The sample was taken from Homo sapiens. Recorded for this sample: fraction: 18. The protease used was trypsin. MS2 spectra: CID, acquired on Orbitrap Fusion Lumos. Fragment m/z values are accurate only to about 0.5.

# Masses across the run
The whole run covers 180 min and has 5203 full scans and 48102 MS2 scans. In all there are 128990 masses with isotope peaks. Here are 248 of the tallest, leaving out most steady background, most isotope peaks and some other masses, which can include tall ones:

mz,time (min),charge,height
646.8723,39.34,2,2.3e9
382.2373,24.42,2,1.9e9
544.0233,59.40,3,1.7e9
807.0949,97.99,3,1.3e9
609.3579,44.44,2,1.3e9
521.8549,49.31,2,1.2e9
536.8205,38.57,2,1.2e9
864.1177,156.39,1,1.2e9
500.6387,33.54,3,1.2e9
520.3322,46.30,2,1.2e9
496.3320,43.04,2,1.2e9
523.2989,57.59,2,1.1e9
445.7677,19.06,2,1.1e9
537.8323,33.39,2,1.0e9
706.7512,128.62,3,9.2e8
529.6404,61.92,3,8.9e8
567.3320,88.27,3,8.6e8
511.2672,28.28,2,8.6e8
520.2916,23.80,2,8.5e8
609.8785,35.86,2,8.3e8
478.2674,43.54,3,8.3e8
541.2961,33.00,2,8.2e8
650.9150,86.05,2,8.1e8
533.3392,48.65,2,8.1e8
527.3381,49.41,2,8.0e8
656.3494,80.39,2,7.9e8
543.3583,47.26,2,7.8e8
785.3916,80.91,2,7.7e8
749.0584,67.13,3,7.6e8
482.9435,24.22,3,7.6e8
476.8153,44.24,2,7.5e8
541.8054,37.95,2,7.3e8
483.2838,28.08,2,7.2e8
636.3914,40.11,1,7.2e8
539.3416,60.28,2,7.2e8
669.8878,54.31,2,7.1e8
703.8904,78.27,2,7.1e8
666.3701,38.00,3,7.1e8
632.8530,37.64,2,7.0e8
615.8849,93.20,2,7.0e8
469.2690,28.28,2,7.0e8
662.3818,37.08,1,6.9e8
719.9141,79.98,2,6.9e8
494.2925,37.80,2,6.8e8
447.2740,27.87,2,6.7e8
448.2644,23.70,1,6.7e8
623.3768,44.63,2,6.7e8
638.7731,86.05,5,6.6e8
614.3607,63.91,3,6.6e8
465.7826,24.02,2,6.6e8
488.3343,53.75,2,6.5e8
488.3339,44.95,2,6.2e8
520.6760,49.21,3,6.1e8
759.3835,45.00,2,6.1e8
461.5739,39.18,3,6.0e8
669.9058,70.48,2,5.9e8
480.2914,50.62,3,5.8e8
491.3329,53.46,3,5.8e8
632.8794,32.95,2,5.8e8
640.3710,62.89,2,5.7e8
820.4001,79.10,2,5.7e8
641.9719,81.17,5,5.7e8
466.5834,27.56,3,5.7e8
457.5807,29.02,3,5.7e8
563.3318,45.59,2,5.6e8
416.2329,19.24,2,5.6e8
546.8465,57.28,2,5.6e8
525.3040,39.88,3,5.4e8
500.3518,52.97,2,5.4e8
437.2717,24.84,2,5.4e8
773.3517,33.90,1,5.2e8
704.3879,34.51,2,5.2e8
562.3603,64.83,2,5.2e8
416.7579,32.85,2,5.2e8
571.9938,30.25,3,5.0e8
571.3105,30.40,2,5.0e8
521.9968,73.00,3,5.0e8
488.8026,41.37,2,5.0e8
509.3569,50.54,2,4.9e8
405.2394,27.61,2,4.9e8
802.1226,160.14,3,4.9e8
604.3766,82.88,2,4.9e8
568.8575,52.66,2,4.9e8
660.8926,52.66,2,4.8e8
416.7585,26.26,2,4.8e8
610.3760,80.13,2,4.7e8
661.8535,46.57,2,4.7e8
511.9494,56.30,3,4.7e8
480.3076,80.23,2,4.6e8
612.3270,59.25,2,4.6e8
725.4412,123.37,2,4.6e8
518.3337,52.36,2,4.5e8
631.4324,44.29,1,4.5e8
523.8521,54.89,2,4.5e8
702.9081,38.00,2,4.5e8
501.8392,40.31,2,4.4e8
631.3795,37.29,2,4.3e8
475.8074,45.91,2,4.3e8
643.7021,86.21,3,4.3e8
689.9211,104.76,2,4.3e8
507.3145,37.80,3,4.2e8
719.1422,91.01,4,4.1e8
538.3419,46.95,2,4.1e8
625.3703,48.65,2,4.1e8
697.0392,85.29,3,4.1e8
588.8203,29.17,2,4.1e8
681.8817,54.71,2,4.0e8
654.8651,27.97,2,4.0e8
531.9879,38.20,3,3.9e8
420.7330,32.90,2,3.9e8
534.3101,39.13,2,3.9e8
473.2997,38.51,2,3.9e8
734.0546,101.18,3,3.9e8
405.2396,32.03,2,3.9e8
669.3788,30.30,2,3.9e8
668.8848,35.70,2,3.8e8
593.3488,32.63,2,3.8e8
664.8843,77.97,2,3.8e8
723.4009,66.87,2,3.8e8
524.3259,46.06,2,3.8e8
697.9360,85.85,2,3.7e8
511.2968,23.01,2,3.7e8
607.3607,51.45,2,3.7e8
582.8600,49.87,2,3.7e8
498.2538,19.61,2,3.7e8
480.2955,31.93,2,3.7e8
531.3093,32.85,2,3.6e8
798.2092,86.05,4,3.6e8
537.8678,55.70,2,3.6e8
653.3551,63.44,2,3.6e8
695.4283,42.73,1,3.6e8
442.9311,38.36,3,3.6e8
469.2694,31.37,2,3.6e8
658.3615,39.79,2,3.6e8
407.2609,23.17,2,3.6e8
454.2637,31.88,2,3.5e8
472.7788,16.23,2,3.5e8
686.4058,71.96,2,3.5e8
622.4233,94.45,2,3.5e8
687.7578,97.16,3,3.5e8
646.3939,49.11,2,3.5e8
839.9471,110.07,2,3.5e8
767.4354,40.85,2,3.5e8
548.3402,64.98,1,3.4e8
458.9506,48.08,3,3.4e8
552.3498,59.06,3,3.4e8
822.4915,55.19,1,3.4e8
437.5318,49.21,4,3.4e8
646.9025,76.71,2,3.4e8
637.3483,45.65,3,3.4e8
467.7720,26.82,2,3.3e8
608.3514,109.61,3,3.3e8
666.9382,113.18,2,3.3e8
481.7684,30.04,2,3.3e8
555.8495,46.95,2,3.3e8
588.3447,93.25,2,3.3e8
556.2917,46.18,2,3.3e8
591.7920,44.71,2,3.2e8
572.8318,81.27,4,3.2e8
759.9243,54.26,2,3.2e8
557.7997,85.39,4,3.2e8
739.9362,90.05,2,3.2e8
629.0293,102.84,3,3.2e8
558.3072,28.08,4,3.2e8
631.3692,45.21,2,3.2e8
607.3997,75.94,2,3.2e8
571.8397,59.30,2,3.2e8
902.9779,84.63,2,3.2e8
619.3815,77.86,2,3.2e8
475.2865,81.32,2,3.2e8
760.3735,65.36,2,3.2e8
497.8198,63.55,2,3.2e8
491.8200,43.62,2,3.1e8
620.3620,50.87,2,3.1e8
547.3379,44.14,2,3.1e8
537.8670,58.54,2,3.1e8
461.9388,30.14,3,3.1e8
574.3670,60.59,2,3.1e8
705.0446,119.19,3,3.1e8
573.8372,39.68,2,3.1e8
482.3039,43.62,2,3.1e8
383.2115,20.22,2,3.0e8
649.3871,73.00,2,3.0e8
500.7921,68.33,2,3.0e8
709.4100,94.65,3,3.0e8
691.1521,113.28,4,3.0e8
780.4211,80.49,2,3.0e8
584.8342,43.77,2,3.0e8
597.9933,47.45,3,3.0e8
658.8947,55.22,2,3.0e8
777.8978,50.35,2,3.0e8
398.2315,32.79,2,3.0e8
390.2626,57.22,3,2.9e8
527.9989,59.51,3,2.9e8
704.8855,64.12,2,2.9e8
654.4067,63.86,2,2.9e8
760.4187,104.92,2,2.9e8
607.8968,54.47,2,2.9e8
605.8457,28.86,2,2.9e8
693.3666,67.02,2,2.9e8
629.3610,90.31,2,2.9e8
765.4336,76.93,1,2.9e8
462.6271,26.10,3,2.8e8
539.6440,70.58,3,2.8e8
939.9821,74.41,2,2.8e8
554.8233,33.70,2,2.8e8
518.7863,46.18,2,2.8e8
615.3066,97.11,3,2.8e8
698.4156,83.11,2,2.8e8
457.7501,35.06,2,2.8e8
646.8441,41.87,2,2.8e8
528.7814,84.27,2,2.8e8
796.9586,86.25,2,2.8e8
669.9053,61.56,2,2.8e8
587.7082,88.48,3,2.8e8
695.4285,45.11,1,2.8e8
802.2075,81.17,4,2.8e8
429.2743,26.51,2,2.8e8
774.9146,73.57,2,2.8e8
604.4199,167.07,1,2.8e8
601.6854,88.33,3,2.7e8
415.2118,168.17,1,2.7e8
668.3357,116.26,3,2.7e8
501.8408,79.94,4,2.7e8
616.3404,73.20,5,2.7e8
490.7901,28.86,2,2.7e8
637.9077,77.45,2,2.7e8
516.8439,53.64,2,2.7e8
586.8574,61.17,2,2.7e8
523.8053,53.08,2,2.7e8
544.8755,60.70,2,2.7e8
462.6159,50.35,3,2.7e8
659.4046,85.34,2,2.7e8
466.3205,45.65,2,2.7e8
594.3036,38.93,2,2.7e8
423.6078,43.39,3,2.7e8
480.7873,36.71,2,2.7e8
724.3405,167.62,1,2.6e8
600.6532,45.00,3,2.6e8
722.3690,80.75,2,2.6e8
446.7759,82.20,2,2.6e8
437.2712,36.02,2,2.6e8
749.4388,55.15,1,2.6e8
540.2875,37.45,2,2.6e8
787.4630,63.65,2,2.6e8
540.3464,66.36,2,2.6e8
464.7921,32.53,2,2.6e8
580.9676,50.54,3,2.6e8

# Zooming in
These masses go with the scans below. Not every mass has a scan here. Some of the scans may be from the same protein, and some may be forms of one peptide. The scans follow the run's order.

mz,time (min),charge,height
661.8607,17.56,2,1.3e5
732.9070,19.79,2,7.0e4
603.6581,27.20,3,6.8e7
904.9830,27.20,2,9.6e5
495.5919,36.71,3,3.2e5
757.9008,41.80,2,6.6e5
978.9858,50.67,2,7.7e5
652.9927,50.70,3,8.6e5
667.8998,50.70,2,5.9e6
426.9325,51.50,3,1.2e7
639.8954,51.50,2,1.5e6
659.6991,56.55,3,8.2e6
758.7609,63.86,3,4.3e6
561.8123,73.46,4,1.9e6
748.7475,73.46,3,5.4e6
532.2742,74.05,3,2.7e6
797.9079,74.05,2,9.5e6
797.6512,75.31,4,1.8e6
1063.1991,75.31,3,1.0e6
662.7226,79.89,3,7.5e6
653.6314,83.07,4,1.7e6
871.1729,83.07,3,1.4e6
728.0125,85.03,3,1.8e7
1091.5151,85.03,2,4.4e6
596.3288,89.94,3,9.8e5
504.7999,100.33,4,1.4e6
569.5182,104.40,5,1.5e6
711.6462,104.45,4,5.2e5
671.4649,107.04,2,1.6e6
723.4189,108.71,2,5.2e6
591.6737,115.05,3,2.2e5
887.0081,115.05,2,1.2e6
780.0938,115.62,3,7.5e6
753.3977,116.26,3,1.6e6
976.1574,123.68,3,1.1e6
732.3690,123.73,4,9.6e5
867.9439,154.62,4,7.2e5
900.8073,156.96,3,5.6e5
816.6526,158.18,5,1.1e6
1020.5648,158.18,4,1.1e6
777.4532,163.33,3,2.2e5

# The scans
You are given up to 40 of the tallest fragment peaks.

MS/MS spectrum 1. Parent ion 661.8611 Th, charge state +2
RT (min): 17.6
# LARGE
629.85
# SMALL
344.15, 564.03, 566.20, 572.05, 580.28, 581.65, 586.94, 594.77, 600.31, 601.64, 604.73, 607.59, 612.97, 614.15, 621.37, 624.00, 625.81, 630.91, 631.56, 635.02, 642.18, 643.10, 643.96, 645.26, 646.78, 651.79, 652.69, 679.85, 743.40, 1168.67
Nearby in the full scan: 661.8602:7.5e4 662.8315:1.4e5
Best hit: (tmt)-NAQAEM(ox)GK(tmt) [0.90]
From: SH3 and PX domain-containing protein 2A (SH3PXD2A, Q5TCZ1)
Peak labels:
y3+	580.28
b4+	614.15
p-H2O++	652.69
b5+	743.40

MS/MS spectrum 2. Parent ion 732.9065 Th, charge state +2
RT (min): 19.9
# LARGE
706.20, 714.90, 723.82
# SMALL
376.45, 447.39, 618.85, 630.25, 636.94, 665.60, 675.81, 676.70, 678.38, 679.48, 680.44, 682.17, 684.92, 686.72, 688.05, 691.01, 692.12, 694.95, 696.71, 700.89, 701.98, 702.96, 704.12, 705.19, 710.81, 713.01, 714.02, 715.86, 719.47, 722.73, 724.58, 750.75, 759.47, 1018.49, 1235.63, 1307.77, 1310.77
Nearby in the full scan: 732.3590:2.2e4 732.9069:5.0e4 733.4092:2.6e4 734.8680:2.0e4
Best hit: (tmt)-SSSTNPSQAK(tmt) [0.90]
From: Caspase recruitment domain-containing protein 6 (CARD6, Q9BX69)
Peak labels:
y2+	447.39
a5+	678.38
b5+	706.20
p-H2O++	723.82
y5+	759.47
b8+	1018.49

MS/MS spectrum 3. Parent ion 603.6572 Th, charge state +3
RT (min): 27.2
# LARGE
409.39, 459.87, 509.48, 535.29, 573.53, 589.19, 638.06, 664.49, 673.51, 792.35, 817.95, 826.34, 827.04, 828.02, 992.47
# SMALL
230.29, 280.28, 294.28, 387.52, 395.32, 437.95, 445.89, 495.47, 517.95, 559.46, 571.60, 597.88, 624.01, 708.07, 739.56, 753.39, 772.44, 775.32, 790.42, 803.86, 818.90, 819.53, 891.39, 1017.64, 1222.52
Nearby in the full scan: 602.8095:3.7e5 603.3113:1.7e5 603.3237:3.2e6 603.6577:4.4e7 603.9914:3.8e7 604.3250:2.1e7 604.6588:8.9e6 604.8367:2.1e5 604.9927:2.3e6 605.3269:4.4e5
Best hit: (tmt)-K(tmt)TETVQEAC(cam)ER [0.99]
From: DNA fragmentation factor subunit alpha (DFFA, O00273)
Peak labels:
b1++	294.28
b3++	409.39
b4++	459.87
b5++	509.48
y4+	535.29
a1+	559.46
b6++	573.53
p-H2O+++	597.88
b7++	638.06
b8-H2O++ or y5+	664.49
b8++	673.51
b9++	753.39
y6-NH3+	775.32
y6+	792.35
b10++	817.95
y7+	891.39
y8+	992.47
b5+	1017.64
y10+	1222.52

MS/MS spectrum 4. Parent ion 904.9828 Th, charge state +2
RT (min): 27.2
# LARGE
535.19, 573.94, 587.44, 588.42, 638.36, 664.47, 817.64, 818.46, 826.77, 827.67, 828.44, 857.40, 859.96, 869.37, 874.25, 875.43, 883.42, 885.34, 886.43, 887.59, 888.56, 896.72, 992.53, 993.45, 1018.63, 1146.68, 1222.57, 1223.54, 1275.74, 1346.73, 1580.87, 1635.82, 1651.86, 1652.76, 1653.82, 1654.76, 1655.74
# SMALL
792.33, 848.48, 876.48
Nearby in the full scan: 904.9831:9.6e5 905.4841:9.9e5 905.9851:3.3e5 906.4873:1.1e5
Same neutral mass as scan 3, at another charge and at about the same time. Shared peaks include that scan's y4+, y6+, y8+ and y10+.
Best hit: (tmt)-K(tmt)TETVQEAC(cam)ER [0.99]
From: DNA fragmentation factor subunit alpha (DFFA, O00273)
Peak labels:
y4+	535.19
b1+	587.44
y5+	664.47
y6+	792.33
b3+	817.64
y8+	992.53
y10+	1222.57

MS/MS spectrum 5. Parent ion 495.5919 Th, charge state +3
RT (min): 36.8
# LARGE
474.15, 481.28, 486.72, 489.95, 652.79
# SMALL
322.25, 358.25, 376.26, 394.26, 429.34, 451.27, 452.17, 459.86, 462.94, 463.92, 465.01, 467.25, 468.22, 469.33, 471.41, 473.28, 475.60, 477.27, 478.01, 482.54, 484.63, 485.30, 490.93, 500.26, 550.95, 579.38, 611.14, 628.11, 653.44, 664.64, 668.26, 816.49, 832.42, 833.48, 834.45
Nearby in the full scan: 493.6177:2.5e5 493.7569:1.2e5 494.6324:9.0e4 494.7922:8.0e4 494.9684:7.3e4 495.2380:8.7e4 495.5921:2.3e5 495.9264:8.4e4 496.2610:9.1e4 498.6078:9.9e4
Best hit: no peptide assigned

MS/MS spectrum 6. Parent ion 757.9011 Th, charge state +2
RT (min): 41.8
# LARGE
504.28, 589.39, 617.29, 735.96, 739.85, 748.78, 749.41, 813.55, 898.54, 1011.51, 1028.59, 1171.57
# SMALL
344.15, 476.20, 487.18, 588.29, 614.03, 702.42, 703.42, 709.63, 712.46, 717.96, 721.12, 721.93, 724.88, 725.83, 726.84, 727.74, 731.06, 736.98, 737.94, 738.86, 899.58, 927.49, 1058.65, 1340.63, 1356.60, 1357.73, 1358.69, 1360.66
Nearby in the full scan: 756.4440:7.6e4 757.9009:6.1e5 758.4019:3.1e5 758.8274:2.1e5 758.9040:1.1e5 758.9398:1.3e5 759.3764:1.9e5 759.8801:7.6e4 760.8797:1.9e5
Best hit: (tmt)-NC(cam)LPVNTPQSR [0.99]
From: Transmembrane protein 131-like (TMEM131L, A2VDJ0)
Peak labels:
b1+	344.15
a2+	476.20
b2-NH3+ or y4+	487.18
b2+	504.28
y5+	588.29
a3+	589.39
b3+	617.29
y6+	702.42
p-H2O++	748.78
b5+	813.55
y8+	898.54
y8+ M+1	899.58
b6+	927.49
y9+	1011.51
b7+	1028.59
y10+	1171.57
b10+	1340.63

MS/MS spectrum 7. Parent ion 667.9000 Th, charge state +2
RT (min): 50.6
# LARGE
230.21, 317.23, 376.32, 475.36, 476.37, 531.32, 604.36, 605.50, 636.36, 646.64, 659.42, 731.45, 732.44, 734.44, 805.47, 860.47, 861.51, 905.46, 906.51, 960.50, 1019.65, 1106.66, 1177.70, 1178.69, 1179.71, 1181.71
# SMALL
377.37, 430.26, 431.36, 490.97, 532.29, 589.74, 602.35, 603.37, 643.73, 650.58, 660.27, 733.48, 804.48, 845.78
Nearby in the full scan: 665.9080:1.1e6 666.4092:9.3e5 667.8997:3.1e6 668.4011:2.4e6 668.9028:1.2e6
Best hit: (tmt)-SLTAEEVK(tmt) [0.99]
From: ATPase family AAA domain-containing protein 2 (ATAD2, Q6PL18)
Peak labels:
b1+	317.23
y1+	376.32
y1+ M+1	377.37
b2+	430.26
y2+	475.36
b3+	531.32
b4+	602.35
y3+	604.36
b5+	731.45
y4+	733.48
y5+	804.48
b6+	860.47
y6+	905.46

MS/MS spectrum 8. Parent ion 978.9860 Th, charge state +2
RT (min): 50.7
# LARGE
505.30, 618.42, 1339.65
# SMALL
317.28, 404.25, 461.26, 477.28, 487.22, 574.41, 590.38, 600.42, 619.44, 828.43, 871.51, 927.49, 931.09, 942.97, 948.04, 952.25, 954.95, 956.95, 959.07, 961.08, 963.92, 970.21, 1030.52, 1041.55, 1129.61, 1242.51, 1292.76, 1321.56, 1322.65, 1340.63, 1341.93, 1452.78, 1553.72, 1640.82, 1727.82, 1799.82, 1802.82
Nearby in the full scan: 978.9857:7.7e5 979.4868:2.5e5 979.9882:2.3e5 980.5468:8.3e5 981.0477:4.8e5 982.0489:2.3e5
Best hit: (tmt)-SSTIPSNNVYSGGSMAR [0.99]
From: Serine/threonine-protein kinase MARK1 (MARK1, Q9P0L2)
Peak labels:
b1+	317.28
b2+	404.25
a3+	477.28
b3-H2O+	487.22
b3+	505.30
a4+	590.38
b4-H2O+	600.42
b4+	618.42
b4+ M+1	619.44
y8+	828.43
y9+	927.49
p-H2O++	970.21
b8+	1030.52
y10+	1041.55
b9+	1129.61
y12+	1242.51
b10+	1292.76
y13-H2O+	1321.56
y13-NH3+	1322.65
y13+	1339.65
y13+ M+1	1340.63
y14+	1452.78
y15+	1553.72
y16+	1640.82

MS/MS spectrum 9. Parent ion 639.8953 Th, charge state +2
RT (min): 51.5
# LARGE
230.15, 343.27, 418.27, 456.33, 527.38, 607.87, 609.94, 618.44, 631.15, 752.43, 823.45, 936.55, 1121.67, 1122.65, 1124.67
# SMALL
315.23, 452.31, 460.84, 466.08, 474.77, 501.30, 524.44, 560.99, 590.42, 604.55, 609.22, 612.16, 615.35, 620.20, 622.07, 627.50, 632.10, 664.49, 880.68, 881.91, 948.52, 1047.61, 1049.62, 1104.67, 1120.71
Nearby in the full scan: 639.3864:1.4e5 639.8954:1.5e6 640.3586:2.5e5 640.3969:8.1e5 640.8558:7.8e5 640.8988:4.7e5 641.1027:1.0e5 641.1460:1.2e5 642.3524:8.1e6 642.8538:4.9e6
Best hit: (tmt)-ILAHNGLVGR [0.99]
From: Insulin-like growth factor 2 mRNA-binding protein 2 (IGF2BP2, Q9Y6M1)
Peak labels:
a1+	315.23
b1+	343.27
b6++	418.27
b2+	456.33
b7++	474.77
y5+	501.30
b8++	524.44
b3+	527.38
y6+	615.35
p-H2O++	631.15
b4+	664.49
y7+	752.43
y8+	823.45
y9+	936.55
b7+	948.52
b8+	1047.61
b9+	1104.67

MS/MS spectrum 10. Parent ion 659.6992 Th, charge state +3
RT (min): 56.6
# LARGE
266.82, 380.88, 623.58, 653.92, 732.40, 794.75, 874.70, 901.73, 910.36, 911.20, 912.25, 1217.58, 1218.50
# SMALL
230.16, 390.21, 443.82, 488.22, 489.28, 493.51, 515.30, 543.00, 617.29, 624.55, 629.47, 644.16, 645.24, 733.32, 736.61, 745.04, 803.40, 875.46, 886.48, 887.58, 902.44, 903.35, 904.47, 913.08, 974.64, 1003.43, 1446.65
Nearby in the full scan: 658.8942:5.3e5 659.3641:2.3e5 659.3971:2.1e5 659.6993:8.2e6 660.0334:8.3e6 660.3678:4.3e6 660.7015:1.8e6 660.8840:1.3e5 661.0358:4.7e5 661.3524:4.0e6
Best hit: (tmt)-C(cam)VQDATVVDVEK(tmt)R [0.99]
From: SH3 and PX domain-containing protein 2A (SH3PXD2A, Q5TCZ1)
Peak labels:
y2++	266.82
y4++	380.88
b1+	390.21
b6-H2O++	443.82
y6++	488.22
b7-H2O++	493.51
y2-NH3+	515.30
b8-H2O++	543.00
b3+	617.29
y9++	623.58
p-H2O+++	653.92
b4+	732.40
b4+ M+1	733.32
y11++	745.04
y12++	794.75
b5+	803.40
b6-H2O+	886.48
b6-H2O+ M+1	887.58
b12++	901.73
b6+	904.47
y6+	974.64
b7+	1003.43
b9+	1217.58
b9+ M+1	1218.50

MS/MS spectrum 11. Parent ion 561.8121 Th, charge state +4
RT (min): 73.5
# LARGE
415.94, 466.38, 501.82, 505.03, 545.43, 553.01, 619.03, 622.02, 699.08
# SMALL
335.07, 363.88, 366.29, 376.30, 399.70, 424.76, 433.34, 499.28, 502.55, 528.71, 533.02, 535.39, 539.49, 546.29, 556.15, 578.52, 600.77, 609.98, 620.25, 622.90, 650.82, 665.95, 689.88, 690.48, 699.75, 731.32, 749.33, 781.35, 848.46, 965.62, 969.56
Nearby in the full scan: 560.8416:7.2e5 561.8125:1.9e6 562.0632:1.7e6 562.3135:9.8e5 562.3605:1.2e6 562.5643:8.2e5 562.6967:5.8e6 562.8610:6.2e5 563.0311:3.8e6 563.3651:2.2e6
Best hit: (tmt)-AYPTSVC(cam)FSPDGK(tmt)K(tmt) [0.99]
From: Peptidylprolyl isomerase domain and WD repeat-containing protein 1 (PPWD1, Q96BP3)
Peak labels:
y1+	376.30
y8+++	466.38
y5++	501.82
b7++	505.03
y6++	545.43
y11-H2O+++	556.15
b8++	578.52
y7-H2O++	609.98
y7++	619.03
b9++	622.02
y8++	699.08
b5-H2O+	731.32
b5+	749.33
b6+	848.46

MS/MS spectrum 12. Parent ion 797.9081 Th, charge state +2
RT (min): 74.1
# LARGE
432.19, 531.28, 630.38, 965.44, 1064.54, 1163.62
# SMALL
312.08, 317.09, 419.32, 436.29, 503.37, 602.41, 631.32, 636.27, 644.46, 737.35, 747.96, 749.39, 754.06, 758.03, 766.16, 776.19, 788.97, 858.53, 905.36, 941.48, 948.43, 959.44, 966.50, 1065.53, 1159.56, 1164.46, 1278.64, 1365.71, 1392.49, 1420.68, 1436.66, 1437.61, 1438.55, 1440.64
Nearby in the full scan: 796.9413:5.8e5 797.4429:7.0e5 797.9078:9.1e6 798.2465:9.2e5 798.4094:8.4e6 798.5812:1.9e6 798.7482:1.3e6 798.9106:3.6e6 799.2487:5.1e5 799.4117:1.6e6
Best hit: (tmt)-SDVVPMTAENFR [0.99]
From: Peptidyl-prolyl cis-trans isomerase E (PPIE, Q9UNP9)
Peak labels:
b1+	317.09
y3-NH3+	419.32
b2+	432.19
y3+	436.29
a3+	503.37
b3+	531.28
a4+	602.41
b4+	630.38
b4+ M+1	631.32
y5+	636.27
y6+	737.35
p-H2O++	788.97
b6+	858.53
b7-H2O+	941.48
y8-NH3+	948.43
b7+	959.44
y8+	965.44
y8+ M+1	966.50
y9+	1064.54
y9+ M+1	1065.53
b9+	1159.56
y10+	1163.62
y10+ M+1	1164.46
y11+	1278.64
b11+	1420.68

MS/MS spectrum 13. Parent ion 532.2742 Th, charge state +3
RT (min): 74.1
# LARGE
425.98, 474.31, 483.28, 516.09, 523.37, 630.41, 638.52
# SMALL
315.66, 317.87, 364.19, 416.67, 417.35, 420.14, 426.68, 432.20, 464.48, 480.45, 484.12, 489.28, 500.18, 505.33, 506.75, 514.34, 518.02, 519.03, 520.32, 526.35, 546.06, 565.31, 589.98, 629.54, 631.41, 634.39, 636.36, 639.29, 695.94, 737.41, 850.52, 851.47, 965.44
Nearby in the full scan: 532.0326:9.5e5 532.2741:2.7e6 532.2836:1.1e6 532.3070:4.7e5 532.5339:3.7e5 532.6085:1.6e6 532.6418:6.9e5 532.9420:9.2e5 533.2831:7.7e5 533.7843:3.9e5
The same neutral mass as scan 12, at another charge and at about the same time. Shared peaks include that scan's b2+, b4+, y5+, y6+ and y8+.
Best hit: (tmt)-SDVVPMTAENFR [0.90]
From: Peptidyl-prolyl cis-trans isomerase E (PPIE, Q9UNP9)
Peak labels:
b2+	432.20
y8-H2O++	474.31
b7++	480.45
y8++	483.28
b8-H2O++	506.75
b8++	516.09
p-H2O+++	526.35
y4+	565.31
b4+	630.41
b4+ M+1	631.41
y5+	636.36
y6+	737.41
y8+	965.44

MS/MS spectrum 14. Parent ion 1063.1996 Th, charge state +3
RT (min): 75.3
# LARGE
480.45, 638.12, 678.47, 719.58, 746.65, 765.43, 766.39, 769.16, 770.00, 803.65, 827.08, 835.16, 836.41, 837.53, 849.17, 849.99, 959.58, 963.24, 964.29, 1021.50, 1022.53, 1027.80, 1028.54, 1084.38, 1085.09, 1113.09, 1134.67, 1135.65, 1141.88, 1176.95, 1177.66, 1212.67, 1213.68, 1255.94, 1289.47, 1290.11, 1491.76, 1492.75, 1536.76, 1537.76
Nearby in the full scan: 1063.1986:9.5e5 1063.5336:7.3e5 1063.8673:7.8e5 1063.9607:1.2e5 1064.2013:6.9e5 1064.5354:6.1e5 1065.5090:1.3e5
Best hit: (tmt)-K(tmt)QEDGEEYVC(cam)PMELGQASGSASK(tmt) [0.99]
From: Liprin-beta-1 (PPFIBP1, Q86W92)
Peak labels:
b4++	480.45
b7++	638.12
y5+	678.47
b8++	719.58
y13++	746.65
y6+	765.43
y6+ M+1	766.39
b9++	769.16
y7+	836.41
y7+ M+1	837.53
b10++	849.17
b4+	959.58
b12++	963.24
y9+	1021.50
y9+ M+1	1022.53
b13++	1027.80
b14++	1084.38
y10+	1134.67
y10+ M+1	1135.65
b16++	1176.95
b18++	1255.94
y13+	1491.76
b9+	1536.76

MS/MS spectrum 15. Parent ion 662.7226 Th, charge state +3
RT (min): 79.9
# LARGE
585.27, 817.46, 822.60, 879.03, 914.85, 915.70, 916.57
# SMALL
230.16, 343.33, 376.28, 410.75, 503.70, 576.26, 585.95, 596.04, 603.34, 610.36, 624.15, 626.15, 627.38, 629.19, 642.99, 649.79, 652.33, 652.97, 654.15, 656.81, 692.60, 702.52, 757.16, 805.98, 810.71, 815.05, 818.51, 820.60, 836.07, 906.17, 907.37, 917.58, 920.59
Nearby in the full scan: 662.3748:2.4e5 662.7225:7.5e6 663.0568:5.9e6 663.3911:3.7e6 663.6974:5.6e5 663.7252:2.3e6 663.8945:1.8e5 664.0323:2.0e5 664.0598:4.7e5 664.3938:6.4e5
Best hit: (tmt)-IMEVDYSVSK(tmt)K(tmt) [0.99]
From: Insulin-like growth factor 2 mRNA-binding protein 2 (IGF2BP2, Q9Y6M1)
Peak labels:
b1+	343.33
y1+	376.28
y6++ or b3-H2O+	585.27
b3+	603.34
y7++	642.99
p-H2O+++	656.81
y8++	692.60
b4+	702.52
y9++	757.16
b10++	805.98
b5+	817.46
b5+ M+1	818.51
y3+	820.60
y10++	822.60

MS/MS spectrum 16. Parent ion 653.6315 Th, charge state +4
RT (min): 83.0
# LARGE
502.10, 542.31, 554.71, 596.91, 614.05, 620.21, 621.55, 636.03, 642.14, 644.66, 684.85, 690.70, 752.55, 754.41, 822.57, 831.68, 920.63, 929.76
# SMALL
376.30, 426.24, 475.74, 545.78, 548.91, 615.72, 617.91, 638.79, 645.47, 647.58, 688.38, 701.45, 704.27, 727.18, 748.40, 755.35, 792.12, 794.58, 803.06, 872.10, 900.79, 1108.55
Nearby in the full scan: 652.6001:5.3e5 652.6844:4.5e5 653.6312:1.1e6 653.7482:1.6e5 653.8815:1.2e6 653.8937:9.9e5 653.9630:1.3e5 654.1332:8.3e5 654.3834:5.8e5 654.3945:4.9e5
Best hit: (tmt)-SPQPDPVGTPTIFK(tmt)PQSK(tmt) [0.99]
From: Proliferation marker protein Ki-67 (MKI67, P46013)
Peak labels:
y1+	376.30
b6++	426.24
b7++	475.74
y9+++	502.10
b3+	542.31
b9-H2O++	545.78
b9++ or y11+++	554.71
y6++	596.91
y13+++	620.21
y4+	688.38
b12-H2O++	701.45
y9++	752.55
b5+	754.41
b5+ M+1	755.35
y10++	803.06
y11++	831.68
y12-H2O++	872.10
y13++	929.76
b9+	1108.55

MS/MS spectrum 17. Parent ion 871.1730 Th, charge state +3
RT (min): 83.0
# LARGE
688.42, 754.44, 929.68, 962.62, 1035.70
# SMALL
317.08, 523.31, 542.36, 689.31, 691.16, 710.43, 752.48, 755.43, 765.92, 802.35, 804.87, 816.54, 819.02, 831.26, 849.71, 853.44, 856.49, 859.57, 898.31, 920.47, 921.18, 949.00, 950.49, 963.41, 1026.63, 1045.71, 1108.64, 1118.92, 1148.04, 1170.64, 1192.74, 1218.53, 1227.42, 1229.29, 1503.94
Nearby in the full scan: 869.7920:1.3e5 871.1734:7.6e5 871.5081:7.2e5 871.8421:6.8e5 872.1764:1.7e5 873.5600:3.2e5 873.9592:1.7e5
Same neutral mass as scan 16, at another charge and at about the same time. The peaks in common include that scan's b3+, b5+, b9+, y4+, y9++, y11++ and y13++.
Best hit: (tmt)-SPQPDPVGTPTIFK(tmt)PQSK(tmt) [0.99]
From: Proliferation marker protein Ki-67 (MKI67, P46013)
Peak labels:
b1+	317.08
y5++	523.31
b3+	542.36
y4+	688.42
y4+ M+1	689.31
b12++	710.43
y9++	752.48
b5+	754.44
b5+ M+1	755.43
y11++	831.26
y13++	929.68
b7+	950.49
b14++	962.62
y15-H2O++	1026.63
y15++	1035.70
y5+	1045.71
b9+	1108.64
b17++	1118.92
y17++	1148.04
y6+	1192.74
y9+	1503.94

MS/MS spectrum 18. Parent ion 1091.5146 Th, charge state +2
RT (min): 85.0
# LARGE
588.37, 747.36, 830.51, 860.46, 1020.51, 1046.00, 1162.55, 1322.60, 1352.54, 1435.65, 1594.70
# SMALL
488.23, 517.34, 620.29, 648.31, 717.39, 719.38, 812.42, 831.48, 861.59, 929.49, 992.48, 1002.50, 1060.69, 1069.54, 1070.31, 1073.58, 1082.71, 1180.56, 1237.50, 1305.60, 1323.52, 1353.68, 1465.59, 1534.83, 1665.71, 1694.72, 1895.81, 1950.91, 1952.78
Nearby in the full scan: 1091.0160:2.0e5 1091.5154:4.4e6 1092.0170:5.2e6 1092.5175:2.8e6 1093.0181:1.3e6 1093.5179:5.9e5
Best hit: (tmt)-GGGSC(cam)VLC(cam)C(cam)GDLEATALGR [0.99]
From: E3 ubiquitin-protein ligase ZNF598 (ZNF598, Q86UK7)
Peak labels:
b4+	488.23
y5+	517.34
y6+	588.37
a5+	620.29
b5+	648.31
y7+	717.39
a6+	719.38
b6+	747.36
y8-H2O+	812.42
y8+	830.51
y8+ M+1	831.48
b7+	860.46
b7+ M+1	861.59
a8+	992.48
y10+ or b8-H2O+	1002.50
b8+	1020.51
p-H2O++	1082.71
y11+	1162.55
b9+	1180.56
b10+	1237.50
y12-NH3+	1305.60
y12+	1322.60
y12+ M+1	1323.52
b11+	1352.54
b11+ M+1	1353.68
y13+	1435.65
b12+	1465.59
y14+	1534.83
b13+	1594.70
b14+	1665.71
y15+	1694.72
y18+	1895.81
b17+	1950.91

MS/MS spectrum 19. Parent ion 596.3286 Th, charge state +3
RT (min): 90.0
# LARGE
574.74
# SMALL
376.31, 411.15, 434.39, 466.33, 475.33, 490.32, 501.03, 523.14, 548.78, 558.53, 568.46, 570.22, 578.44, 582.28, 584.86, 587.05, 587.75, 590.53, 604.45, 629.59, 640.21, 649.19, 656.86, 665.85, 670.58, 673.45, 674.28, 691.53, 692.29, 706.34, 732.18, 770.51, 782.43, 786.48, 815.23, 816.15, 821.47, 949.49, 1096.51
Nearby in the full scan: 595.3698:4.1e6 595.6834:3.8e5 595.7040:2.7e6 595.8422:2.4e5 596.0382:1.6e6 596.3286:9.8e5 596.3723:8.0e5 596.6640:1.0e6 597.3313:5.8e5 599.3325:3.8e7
Best hit: (tmt)-NLESLYFSNNK(tmt) [0.99]
From: Volume-regulated anion channel subunit LRRC8D (LRRC8D, Q7L1W4)
Peak labels:
y1+	376.31
b6-H2O++	466.33
b6++	475.33
y2+	490.32
b7++ or y7-H2O++	548.78
y3+	604.45
y9-H2O++	656.86
y4+	691.53
b10++	706.34
b5+	786.48
y5-NH3+	821.47
b6+	949.49

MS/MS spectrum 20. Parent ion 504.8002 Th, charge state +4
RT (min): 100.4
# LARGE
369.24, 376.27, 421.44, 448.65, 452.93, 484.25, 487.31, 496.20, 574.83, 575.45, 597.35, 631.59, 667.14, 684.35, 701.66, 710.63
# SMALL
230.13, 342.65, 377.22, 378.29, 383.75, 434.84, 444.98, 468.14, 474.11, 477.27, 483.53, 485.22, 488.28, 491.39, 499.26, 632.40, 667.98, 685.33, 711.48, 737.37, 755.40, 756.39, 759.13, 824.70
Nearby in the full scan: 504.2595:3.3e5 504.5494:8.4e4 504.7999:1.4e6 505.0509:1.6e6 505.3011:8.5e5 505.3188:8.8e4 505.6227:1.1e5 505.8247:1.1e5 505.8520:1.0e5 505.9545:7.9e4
Best hit: (tmt)-VFAK(tmt)PFLASLDGHR [0.99]
From: DDB1- and CUL4-associated factor 13 (DCAF13, Q9NV06)
Peak labels:
y6++	342.65
y3+	369.24
y7++	378.29
y8++	434.84
b4++	452.93
y4+	484.25
y4+ M+1	485.22
y9-H2O++	499.26
b6++	574.83
y5+	597.35
b7++	631.59
b8++	667.14
y6+	684.35
y6+ M+1	685.33
b9-H2O++	701.66
b9++	710.63
y7-H2O+	737.37
y7+	755.40
y7+ M+1	756.39
b11++	824.70

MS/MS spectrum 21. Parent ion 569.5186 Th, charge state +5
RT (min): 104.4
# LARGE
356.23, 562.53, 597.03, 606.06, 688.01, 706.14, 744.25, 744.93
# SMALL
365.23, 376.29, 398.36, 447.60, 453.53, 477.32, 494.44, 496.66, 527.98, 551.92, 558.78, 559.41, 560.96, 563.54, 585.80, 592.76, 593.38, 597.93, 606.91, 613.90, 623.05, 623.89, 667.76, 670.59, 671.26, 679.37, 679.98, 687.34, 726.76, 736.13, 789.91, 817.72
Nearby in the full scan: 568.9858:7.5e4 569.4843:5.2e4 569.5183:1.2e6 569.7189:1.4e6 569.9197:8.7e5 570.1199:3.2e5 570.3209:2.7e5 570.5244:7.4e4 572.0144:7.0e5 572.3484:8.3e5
Best hit: (tmt)-WDK(tmt)VEEQLFPLRDDHTK(tmt) [0.99]
From: RNA polymerase II subunit A C-terminal domain phosphatase (CTDP1, Q9Y5B0)
Peak labels:
y4++	365.23
y1+	376.29
y9+++	453.53
y2+	477.32
b4++	494.44
b5++	558.78
y8++	606.06
y9++	679.37
b7++	687.34
b13+++	706.14
y10++	736.13
b8++ or b14+++	744.25
b9++	817.72

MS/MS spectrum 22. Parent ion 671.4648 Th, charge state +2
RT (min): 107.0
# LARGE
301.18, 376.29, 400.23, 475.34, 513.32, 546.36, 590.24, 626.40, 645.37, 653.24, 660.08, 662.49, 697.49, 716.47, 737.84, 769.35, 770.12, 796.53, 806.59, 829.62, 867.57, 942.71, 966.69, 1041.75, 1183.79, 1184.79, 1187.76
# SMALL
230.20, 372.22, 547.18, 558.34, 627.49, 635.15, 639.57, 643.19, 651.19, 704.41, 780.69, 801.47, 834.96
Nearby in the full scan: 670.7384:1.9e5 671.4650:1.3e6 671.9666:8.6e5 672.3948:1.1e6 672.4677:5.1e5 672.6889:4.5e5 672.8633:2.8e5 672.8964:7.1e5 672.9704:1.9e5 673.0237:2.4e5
Best hit: (tmt)-AVLLAVAVK(tmt) [0.99]
From: Proteasome assembly chaperone 3 (PSMG3, Q9BT73)
Peak labels:
b1+	301.18
a2+	372.22
y1+	376.29
b2+	400.23
y2+	475.34
b3+	513.32
y3+	546.36
y3+ M+1	547.18
b4+	626.40
b4+ M+1	627.49
y4+	645.37
p-H2O++	662.49
b5+	697.49
y5+	716.47
b6+	796.53
y6+	829.62
b7+	867.57
y7+	942.71
b8+	966.69
y8+	1041.75

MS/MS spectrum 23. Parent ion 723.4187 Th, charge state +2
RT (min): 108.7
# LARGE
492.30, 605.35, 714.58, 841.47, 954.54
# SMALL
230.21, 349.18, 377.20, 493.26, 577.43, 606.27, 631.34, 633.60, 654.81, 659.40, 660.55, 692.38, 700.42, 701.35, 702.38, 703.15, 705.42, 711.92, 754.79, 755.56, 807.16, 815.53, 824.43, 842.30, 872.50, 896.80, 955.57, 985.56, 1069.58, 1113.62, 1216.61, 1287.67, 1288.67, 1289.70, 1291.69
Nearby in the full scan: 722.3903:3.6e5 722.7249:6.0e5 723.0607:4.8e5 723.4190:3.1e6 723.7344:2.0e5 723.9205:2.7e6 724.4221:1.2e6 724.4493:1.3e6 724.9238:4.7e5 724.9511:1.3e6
Best hit: (tmt)-FDIPLGLQGTR [0.99]
From: Pre-mRNA cleavage complex 2 protein Pcf11 (PCF11, O94913)
Peak labels:
a1+	349.18
b1+	377.20
b2+	492.30
b2+ M+1	493.26
a3+	577.43
b3+	605.35
b3+ M+1	606.27
y6+	631.34
b4+	702.38
p-H2O++	714.58
b5+	815.53
y8-NH3+	824.43
y8+	841.47
y8+ M+1	842.30
b6+	872.50
y9+	954.54
y9+ M+1	955.57
b7+	985.56
y10+	1069.58
b8+	1113.62

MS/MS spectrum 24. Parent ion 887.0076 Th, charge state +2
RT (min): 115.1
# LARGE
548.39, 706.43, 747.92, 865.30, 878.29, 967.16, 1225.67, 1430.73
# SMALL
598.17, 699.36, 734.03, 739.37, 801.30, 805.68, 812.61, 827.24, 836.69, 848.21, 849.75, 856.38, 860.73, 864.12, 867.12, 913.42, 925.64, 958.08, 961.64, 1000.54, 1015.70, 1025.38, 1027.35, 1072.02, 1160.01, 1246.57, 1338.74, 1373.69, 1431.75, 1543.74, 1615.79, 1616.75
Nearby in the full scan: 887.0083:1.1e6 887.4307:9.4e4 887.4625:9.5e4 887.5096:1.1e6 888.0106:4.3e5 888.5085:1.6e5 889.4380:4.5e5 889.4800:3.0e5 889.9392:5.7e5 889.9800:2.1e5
Best hit: (tmt)-LGPTTLLNGELRPY [0.99]
From: Uncharacterized protein KIAA1671 (KIAA1671, Q9BY89)
Peak labels:
y4+	548.39
b4+	598.17
b5+	699.36
b12++	747.92
b6+	812.61
y7+	848.21
p-H2O++	878.29
b7+	925.64
y8+	961.64
b10+	1225.67
b11+	1338.74
y12+	1373.69
y13+	1430.73
y13+ M+1	1431.75

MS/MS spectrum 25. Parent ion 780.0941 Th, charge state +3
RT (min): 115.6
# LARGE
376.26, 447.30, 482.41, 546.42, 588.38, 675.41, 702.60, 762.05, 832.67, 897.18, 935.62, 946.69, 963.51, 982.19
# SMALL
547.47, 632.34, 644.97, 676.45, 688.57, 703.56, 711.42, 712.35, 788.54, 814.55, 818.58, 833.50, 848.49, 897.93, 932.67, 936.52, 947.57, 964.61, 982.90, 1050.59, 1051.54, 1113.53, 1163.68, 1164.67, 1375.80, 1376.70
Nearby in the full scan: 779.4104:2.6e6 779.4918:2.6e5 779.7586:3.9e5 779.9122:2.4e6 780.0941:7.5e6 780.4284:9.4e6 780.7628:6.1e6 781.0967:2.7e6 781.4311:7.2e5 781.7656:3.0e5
Best hit: (tmt)-AEAPLHDPDLDFLEVAK(tmt) [0.99]
From: Uncharacterized protein KIAA1671 (KIAA1671, Q9BY89)
Peak labels:
y1+	376.26
y2+	447.30
b7++	482.41
y3+	546.42
y3+ M+1	547.47
b9++	588.38
b10++	644.97
y4+	675.41
y4+ M+1	676.45
y10++	688.57
b11++	702.60
b5+	711.42
b5+ M+1	712.35
y5+	788.54
y12++	814.55
b13++	832.67
b6+	848.49
b14++	897.18
y6+	935.62
y6+ M+1	936.52
b15++	946.69
b7+	963.51
b7+ M+1	964.61
b16++	982.19
y7+	1050.59
y7+ M+1	1051.54
y8+	1163.68
y10+	1375.80
y10+ M+1	1376.70

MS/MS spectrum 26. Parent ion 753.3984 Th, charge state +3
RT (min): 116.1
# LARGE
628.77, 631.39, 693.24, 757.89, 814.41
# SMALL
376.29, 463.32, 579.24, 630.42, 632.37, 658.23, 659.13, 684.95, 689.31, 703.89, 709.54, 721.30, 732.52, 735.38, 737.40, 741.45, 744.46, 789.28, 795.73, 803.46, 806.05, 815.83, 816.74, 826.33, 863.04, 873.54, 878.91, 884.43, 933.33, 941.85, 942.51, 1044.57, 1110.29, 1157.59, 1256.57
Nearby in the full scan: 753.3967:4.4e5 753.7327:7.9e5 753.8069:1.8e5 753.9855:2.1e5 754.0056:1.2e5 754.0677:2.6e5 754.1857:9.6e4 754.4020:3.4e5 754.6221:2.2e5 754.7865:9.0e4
Best hit: (tmt)-C(cam)MPAPEEIVEELPASK(tmt) [0.99]
From: Proliferation marker protein Ki-67 (MKI67, P46013)
Peak labels:
y1+	376.29
y2+	463.32
b8++	579.24
b9++	628.77
y4+	631.39
y4+ M+1	632.37
b4+	689.31
b10++	693.24
y11++	737.40
y5+	744.46
b11++	757.89
b12++	814.41
b13++	863.04
y6+	873.54
b15++	941.85
b7+	1044.57
b8+	1157.59
b9+	1256.57

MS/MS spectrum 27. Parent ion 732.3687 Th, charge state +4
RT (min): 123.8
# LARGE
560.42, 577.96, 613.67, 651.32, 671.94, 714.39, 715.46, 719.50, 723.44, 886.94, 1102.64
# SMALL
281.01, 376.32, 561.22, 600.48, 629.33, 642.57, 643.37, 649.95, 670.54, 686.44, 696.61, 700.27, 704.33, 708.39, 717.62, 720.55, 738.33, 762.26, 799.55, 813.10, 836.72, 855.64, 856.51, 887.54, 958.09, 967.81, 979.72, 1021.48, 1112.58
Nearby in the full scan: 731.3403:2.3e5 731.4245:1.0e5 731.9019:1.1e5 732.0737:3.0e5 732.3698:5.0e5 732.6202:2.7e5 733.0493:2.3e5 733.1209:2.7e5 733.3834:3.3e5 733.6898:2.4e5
Best hit: (tmt)-QWQPDVEWAQQFGGAVM(ox)YPSK(tmt) [0.90]
From: NADH dehydrogenase [ubiquinone] iron-sulfur protein 2, mitochondrial (NDUFS2, O75306)
Peak labels:
y1+	376.32
y3+	560.42
y3+ M+1	561.22
y9++	577.96
y10++	651.32
y11++	715.46
y4+	723.44
a5+	856.51
b12++	886.94
b15++	979.72
b17++	1102.64
b7+	1112.58

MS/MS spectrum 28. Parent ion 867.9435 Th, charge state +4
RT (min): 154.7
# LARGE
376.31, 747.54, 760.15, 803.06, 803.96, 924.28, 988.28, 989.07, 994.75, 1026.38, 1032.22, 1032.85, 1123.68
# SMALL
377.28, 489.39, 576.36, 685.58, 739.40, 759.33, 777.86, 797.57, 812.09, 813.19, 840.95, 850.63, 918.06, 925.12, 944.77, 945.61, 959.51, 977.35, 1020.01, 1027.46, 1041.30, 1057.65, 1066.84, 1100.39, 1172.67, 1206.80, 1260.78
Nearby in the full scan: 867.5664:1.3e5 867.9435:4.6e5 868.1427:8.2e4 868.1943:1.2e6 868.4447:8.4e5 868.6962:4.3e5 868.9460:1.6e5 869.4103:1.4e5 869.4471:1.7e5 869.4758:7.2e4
Best hit: (tmt)-VVAGQIFLDSEESELESSIQEEEDSLK(tmt) [0.90]
From: Protein sel-1 homolog 1 (SEL1L, Q9UBV2)
Peak labels:
y1+	376.31
y1+ M+1	377.28
y2+	489.39
y3+	576.36
y11++	747.54
b6+	797.57
b13++	803.06
y12++	812.09
b15++	924.28
b7+	944.77
b17++	1032.22
y16++	1041.30
b8+	1057.65
b18-H2O++	1066.84
b9+	1172.67
y19++ or y8+	1206.80
b21++	1260.78

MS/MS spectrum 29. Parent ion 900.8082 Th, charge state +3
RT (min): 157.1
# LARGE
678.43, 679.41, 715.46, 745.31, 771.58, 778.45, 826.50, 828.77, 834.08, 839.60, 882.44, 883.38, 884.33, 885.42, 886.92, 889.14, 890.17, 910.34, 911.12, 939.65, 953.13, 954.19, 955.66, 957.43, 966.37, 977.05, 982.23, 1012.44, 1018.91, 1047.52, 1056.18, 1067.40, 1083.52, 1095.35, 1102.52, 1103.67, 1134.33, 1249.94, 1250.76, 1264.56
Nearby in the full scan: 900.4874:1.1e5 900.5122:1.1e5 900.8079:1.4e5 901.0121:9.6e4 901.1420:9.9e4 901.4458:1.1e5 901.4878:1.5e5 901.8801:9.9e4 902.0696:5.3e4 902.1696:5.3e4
Best hit: (tmt)-TIDIGVVTAEEALNYGFSGVM(ox)LR [0.60]
From: NADH dehydrogenase [ubiquinone] iron-sulfur protein 2, mitochondrial (NDUFS2, O75306), if the peptide is right
Peak labels:
y6+	678.43
b11++	679.41
b13++	771.58
y8+	882.44
b15++	910.34
b17++	1012.44

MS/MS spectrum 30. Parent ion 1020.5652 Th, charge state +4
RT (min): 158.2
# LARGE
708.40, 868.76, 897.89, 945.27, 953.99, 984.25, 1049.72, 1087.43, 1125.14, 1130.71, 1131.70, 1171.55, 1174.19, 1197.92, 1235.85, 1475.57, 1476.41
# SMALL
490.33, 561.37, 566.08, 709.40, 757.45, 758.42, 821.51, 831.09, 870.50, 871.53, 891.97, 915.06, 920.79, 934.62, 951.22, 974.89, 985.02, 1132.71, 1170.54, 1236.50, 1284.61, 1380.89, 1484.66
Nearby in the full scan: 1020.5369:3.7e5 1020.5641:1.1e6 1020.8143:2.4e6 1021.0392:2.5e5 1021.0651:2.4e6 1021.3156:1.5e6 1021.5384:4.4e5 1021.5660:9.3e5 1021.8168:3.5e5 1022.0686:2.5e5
Best hit: (tmt)-RFEETGQELAELLEEEK(tmt)LSC(cam)VPVLIFANK(tmt) [0.90]
From: ADP-ribosylation factor-like protein 3 (ARL3, P36405)
Peak labels:
y2+	490.33
y3+	561.37
y8++	566.08
y4+	708.40
y4+ M+1	709.40
y5+	821.51
b17+++	831.09
b18+++	868.76
y6+	934.62
b20+++	951.22
b21+++	984.25
y8+	1130.71
y8+ M+1	1131.70
y20++	1380.89
b21++	1475.57

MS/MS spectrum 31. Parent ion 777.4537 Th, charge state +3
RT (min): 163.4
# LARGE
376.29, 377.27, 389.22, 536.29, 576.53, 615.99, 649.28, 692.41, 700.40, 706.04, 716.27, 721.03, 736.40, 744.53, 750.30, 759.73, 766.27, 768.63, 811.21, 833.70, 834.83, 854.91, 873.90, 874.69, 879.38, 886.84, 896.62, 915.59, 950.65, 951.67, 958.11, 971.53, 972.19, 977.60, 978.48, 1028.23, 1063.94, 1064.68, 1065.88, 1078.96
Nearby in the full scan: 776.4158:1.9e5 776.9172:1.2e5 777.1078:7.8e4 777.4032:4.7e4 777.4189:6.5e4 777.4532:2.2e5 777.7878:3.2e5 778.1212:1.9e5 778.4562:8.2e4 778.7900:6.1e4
Best hit: (tmt)-FLPLPVVQLLDRC(triox)GLLTR [0.35]
From: All-trans-retinol 13,14-reductase (RETSAT, Q6NUM9), if the peptide is right
Peak labels:
y3+	389.22
y6-H2O+	692.41
b4+	700.40
b12++	811.21
b13++	886.84
b6+	896.62
b15++	971.53
y17++ or b7-H2O+	977.60
b16++	1028.23
b17++	1078.96

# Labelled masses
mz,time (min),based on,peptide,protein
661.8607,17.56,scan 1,(tmt)-NAQAEM(ox)GK(tmt),SH3PXD2A
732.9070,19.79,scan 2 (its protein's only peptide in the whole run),(tmt)-SSSTNPSQAK(tmt),CARD6 (rests on one peptide)
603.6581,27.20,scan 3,(tmt)-K(tmt)TETVQEAC(cam)ER,DFFA
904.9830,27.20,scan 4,(tmt)-K(tmt)TETVQEAC(cam)ER,DFFA
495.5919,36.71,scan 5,unknown,-
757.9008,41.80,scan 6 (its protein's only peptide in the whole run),(tmt)-NC(cam)LPVNTPQSR,TMEM131L (rests on one peptide)
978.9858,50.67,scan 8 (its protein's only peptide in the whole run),(tmt)-SSTIPSNNVYSGGSMAR,MARK1 (rests on one peptide)
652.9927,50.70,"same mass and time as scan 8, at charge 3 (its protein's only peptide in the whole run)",(tmt)-SSTIPSNNVYSGGSMAR,MARK1 (rests on one peptide)
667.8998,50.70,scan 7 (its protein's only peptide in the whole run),(tmt)-SLTAEEVK(tmt),ATAD2 (rests on one peptide)
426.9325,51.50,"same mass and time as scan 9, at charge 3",(tmt)-ILAHNGLVGR,IGF2BP2
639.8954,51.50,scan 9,(tmt)-ILAHNGLVGR,IGF2BP2
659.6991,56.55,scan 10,(tmt)-C(cam)VQDATVVDVEK(tmt)R,SH3PXD2A
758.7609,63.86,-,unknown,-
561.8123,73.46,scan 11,(tmt)-AYPTSVC(cam)FSPDGK(tmt)K(tmt),PPWD1
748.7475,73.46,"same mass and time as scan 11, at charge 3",(tmt)-AYPTSVC(cam)FSPDGK(tmt)K(tmt),PPWD1
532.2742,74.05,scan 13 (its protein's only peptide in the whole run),(tmt)-SDVVPMTAENFR,PPIE (rests on one peptide)
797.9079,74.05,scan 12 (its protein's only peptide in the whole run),(tmt)-SDVVPMTAENFR,PPIE (rests on one peptide)
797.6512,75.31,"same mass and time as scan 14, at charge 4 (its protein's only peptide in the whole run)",(tmt)-K(tmt)QEDGEEYVC(cam)PMELGQASGSASK(tmt),PPFIBP1 (rests on one peptide)
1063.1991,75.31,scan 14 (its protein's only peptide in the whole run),(tmt)-K(tmt)QEDGEEYVC(cam)PMELGQASGSASK(tmt),PPFIBP1 (rests on one peptide)
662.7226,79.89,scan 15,(tmt)-IMEVDYSVSK(tmt)K(tmt),IGF2BP2
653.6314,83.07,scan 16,(tmt)-SPQPDPVGTPTIFK(tmt)PQSK(tmt),MKI67
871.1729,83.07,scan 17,(tmt)-SPQPDPVGTPTIFK(tmt)PQSK(tmt),MKI67
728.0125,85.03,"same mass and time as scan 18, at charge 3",(tmt)-GGGSC(cam)VLC(cam)C(cam)GDLEATALGR,ZNF598
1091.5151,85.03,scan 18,(tmt)-GGGSC(cam)VLC(cam)C(cam)GDLEATALGR,ZNF598
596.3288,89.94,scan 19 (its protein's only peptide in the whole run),(tmt)-NLESLYFSNNK(tmt),LRRC8D (rests on one peptide)
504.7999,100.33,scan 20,(tmt)-VFAK(tmt)PFLASLDGHR,DCAF13
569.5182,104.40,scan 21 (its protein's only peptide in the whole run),(tmt)-WDK(tmt)VEEQLFPLRDDHTK(tmt),CTDP1 (rests on one peptide)
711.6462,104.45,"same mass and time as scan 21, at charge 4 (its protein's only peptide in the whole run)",(tmt)-WDK(tmt)VEEQLFPLRDDHTK(tmt),CTDP1 (rests on one peptide)
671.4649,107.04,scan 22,(tmt)-AVLLAVAVK(tmt),PSMG3
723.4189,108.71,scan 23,(tmt)-FDIPLGLQGTR,PCF11
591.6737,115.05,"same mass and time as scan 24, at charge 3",(tmt)-LGPTTLLNGELRPY,KIAA1671
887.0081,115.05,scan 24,(tmt)-LGPTTLLNGELRPY,KIAA1671
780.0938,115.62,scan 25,(tmt)-AEAPLHDPDLDFLEVAK(tmt),KIAA1671
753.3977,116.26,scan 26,(tmt)-C(cam)MPAPEEIVEELPASK(tmt),MKI67
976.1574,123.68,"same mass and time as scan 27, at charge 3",(tmt)-QWQPDVEWAQQFGGAVM(ox)YPSK(tmt),NDUFS2
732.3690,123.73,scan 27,(tmt)-QWQPDVEWAQQFGGAVM(ox)YPSK(tmt),NDUFS2
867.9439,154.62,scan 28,(tmt)-VVAGQIFLDSEESELESSIQEEEDSLK(tmt),SEL1L
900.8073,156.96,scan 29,(tmt)-TIDIGVVTAEEALNYGFSGVM(ox)LR (uncertain),"NDUFS2, if the peptide is right"
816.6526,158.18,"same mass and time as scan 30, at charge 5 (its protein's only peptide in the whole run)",(tmt)-RFEETGQELAELLEEEK(tmt)LSC(cam)VPVLIFANK(tmt),ARL3 (rests on one peptide)
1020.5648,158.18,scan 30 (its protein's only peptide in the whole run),(tmt)-RFEETGQELAELLEEEK(tmt)LSC(cam)VPVLIFANK(tmt),ARL3 (rests on one peptide)
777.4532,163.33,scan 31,(tmt)-FLPLPVVQLLDRC(triox)GLLTR (only a guess),"RETSAT, if the peptide is right"

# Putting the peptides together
- Scans 1 and 10: 2 peptides of SH3 and PX domain-containing protein 2A (SH3PXD2A, Q5TCZ1). These scans cover residues 5-17 and 676-683 of its 1133 residues.
- Scans 9 and 15: 2 peptides of Insulin-like growth factor 2 mRNA-binding protein 2 (IGF2BP2, Q9Y6M1). These scans cover residues 68-78 and 279-288 of its 599 residues.
- Scans 16, 17 and 26: 2 peptides of Proliferation marker protein Ki-67 (MKI67, P46013). These scans cover residues 2223-2240 and 3014-3029 of its 3256 residues.
- Scans 24 and 25: 2 peptides of Uncharacterized protein KIAA1671 (KIAA1671, Q9BY89). These scans cover residues 333-349 and 684-697 of its 1806 residues.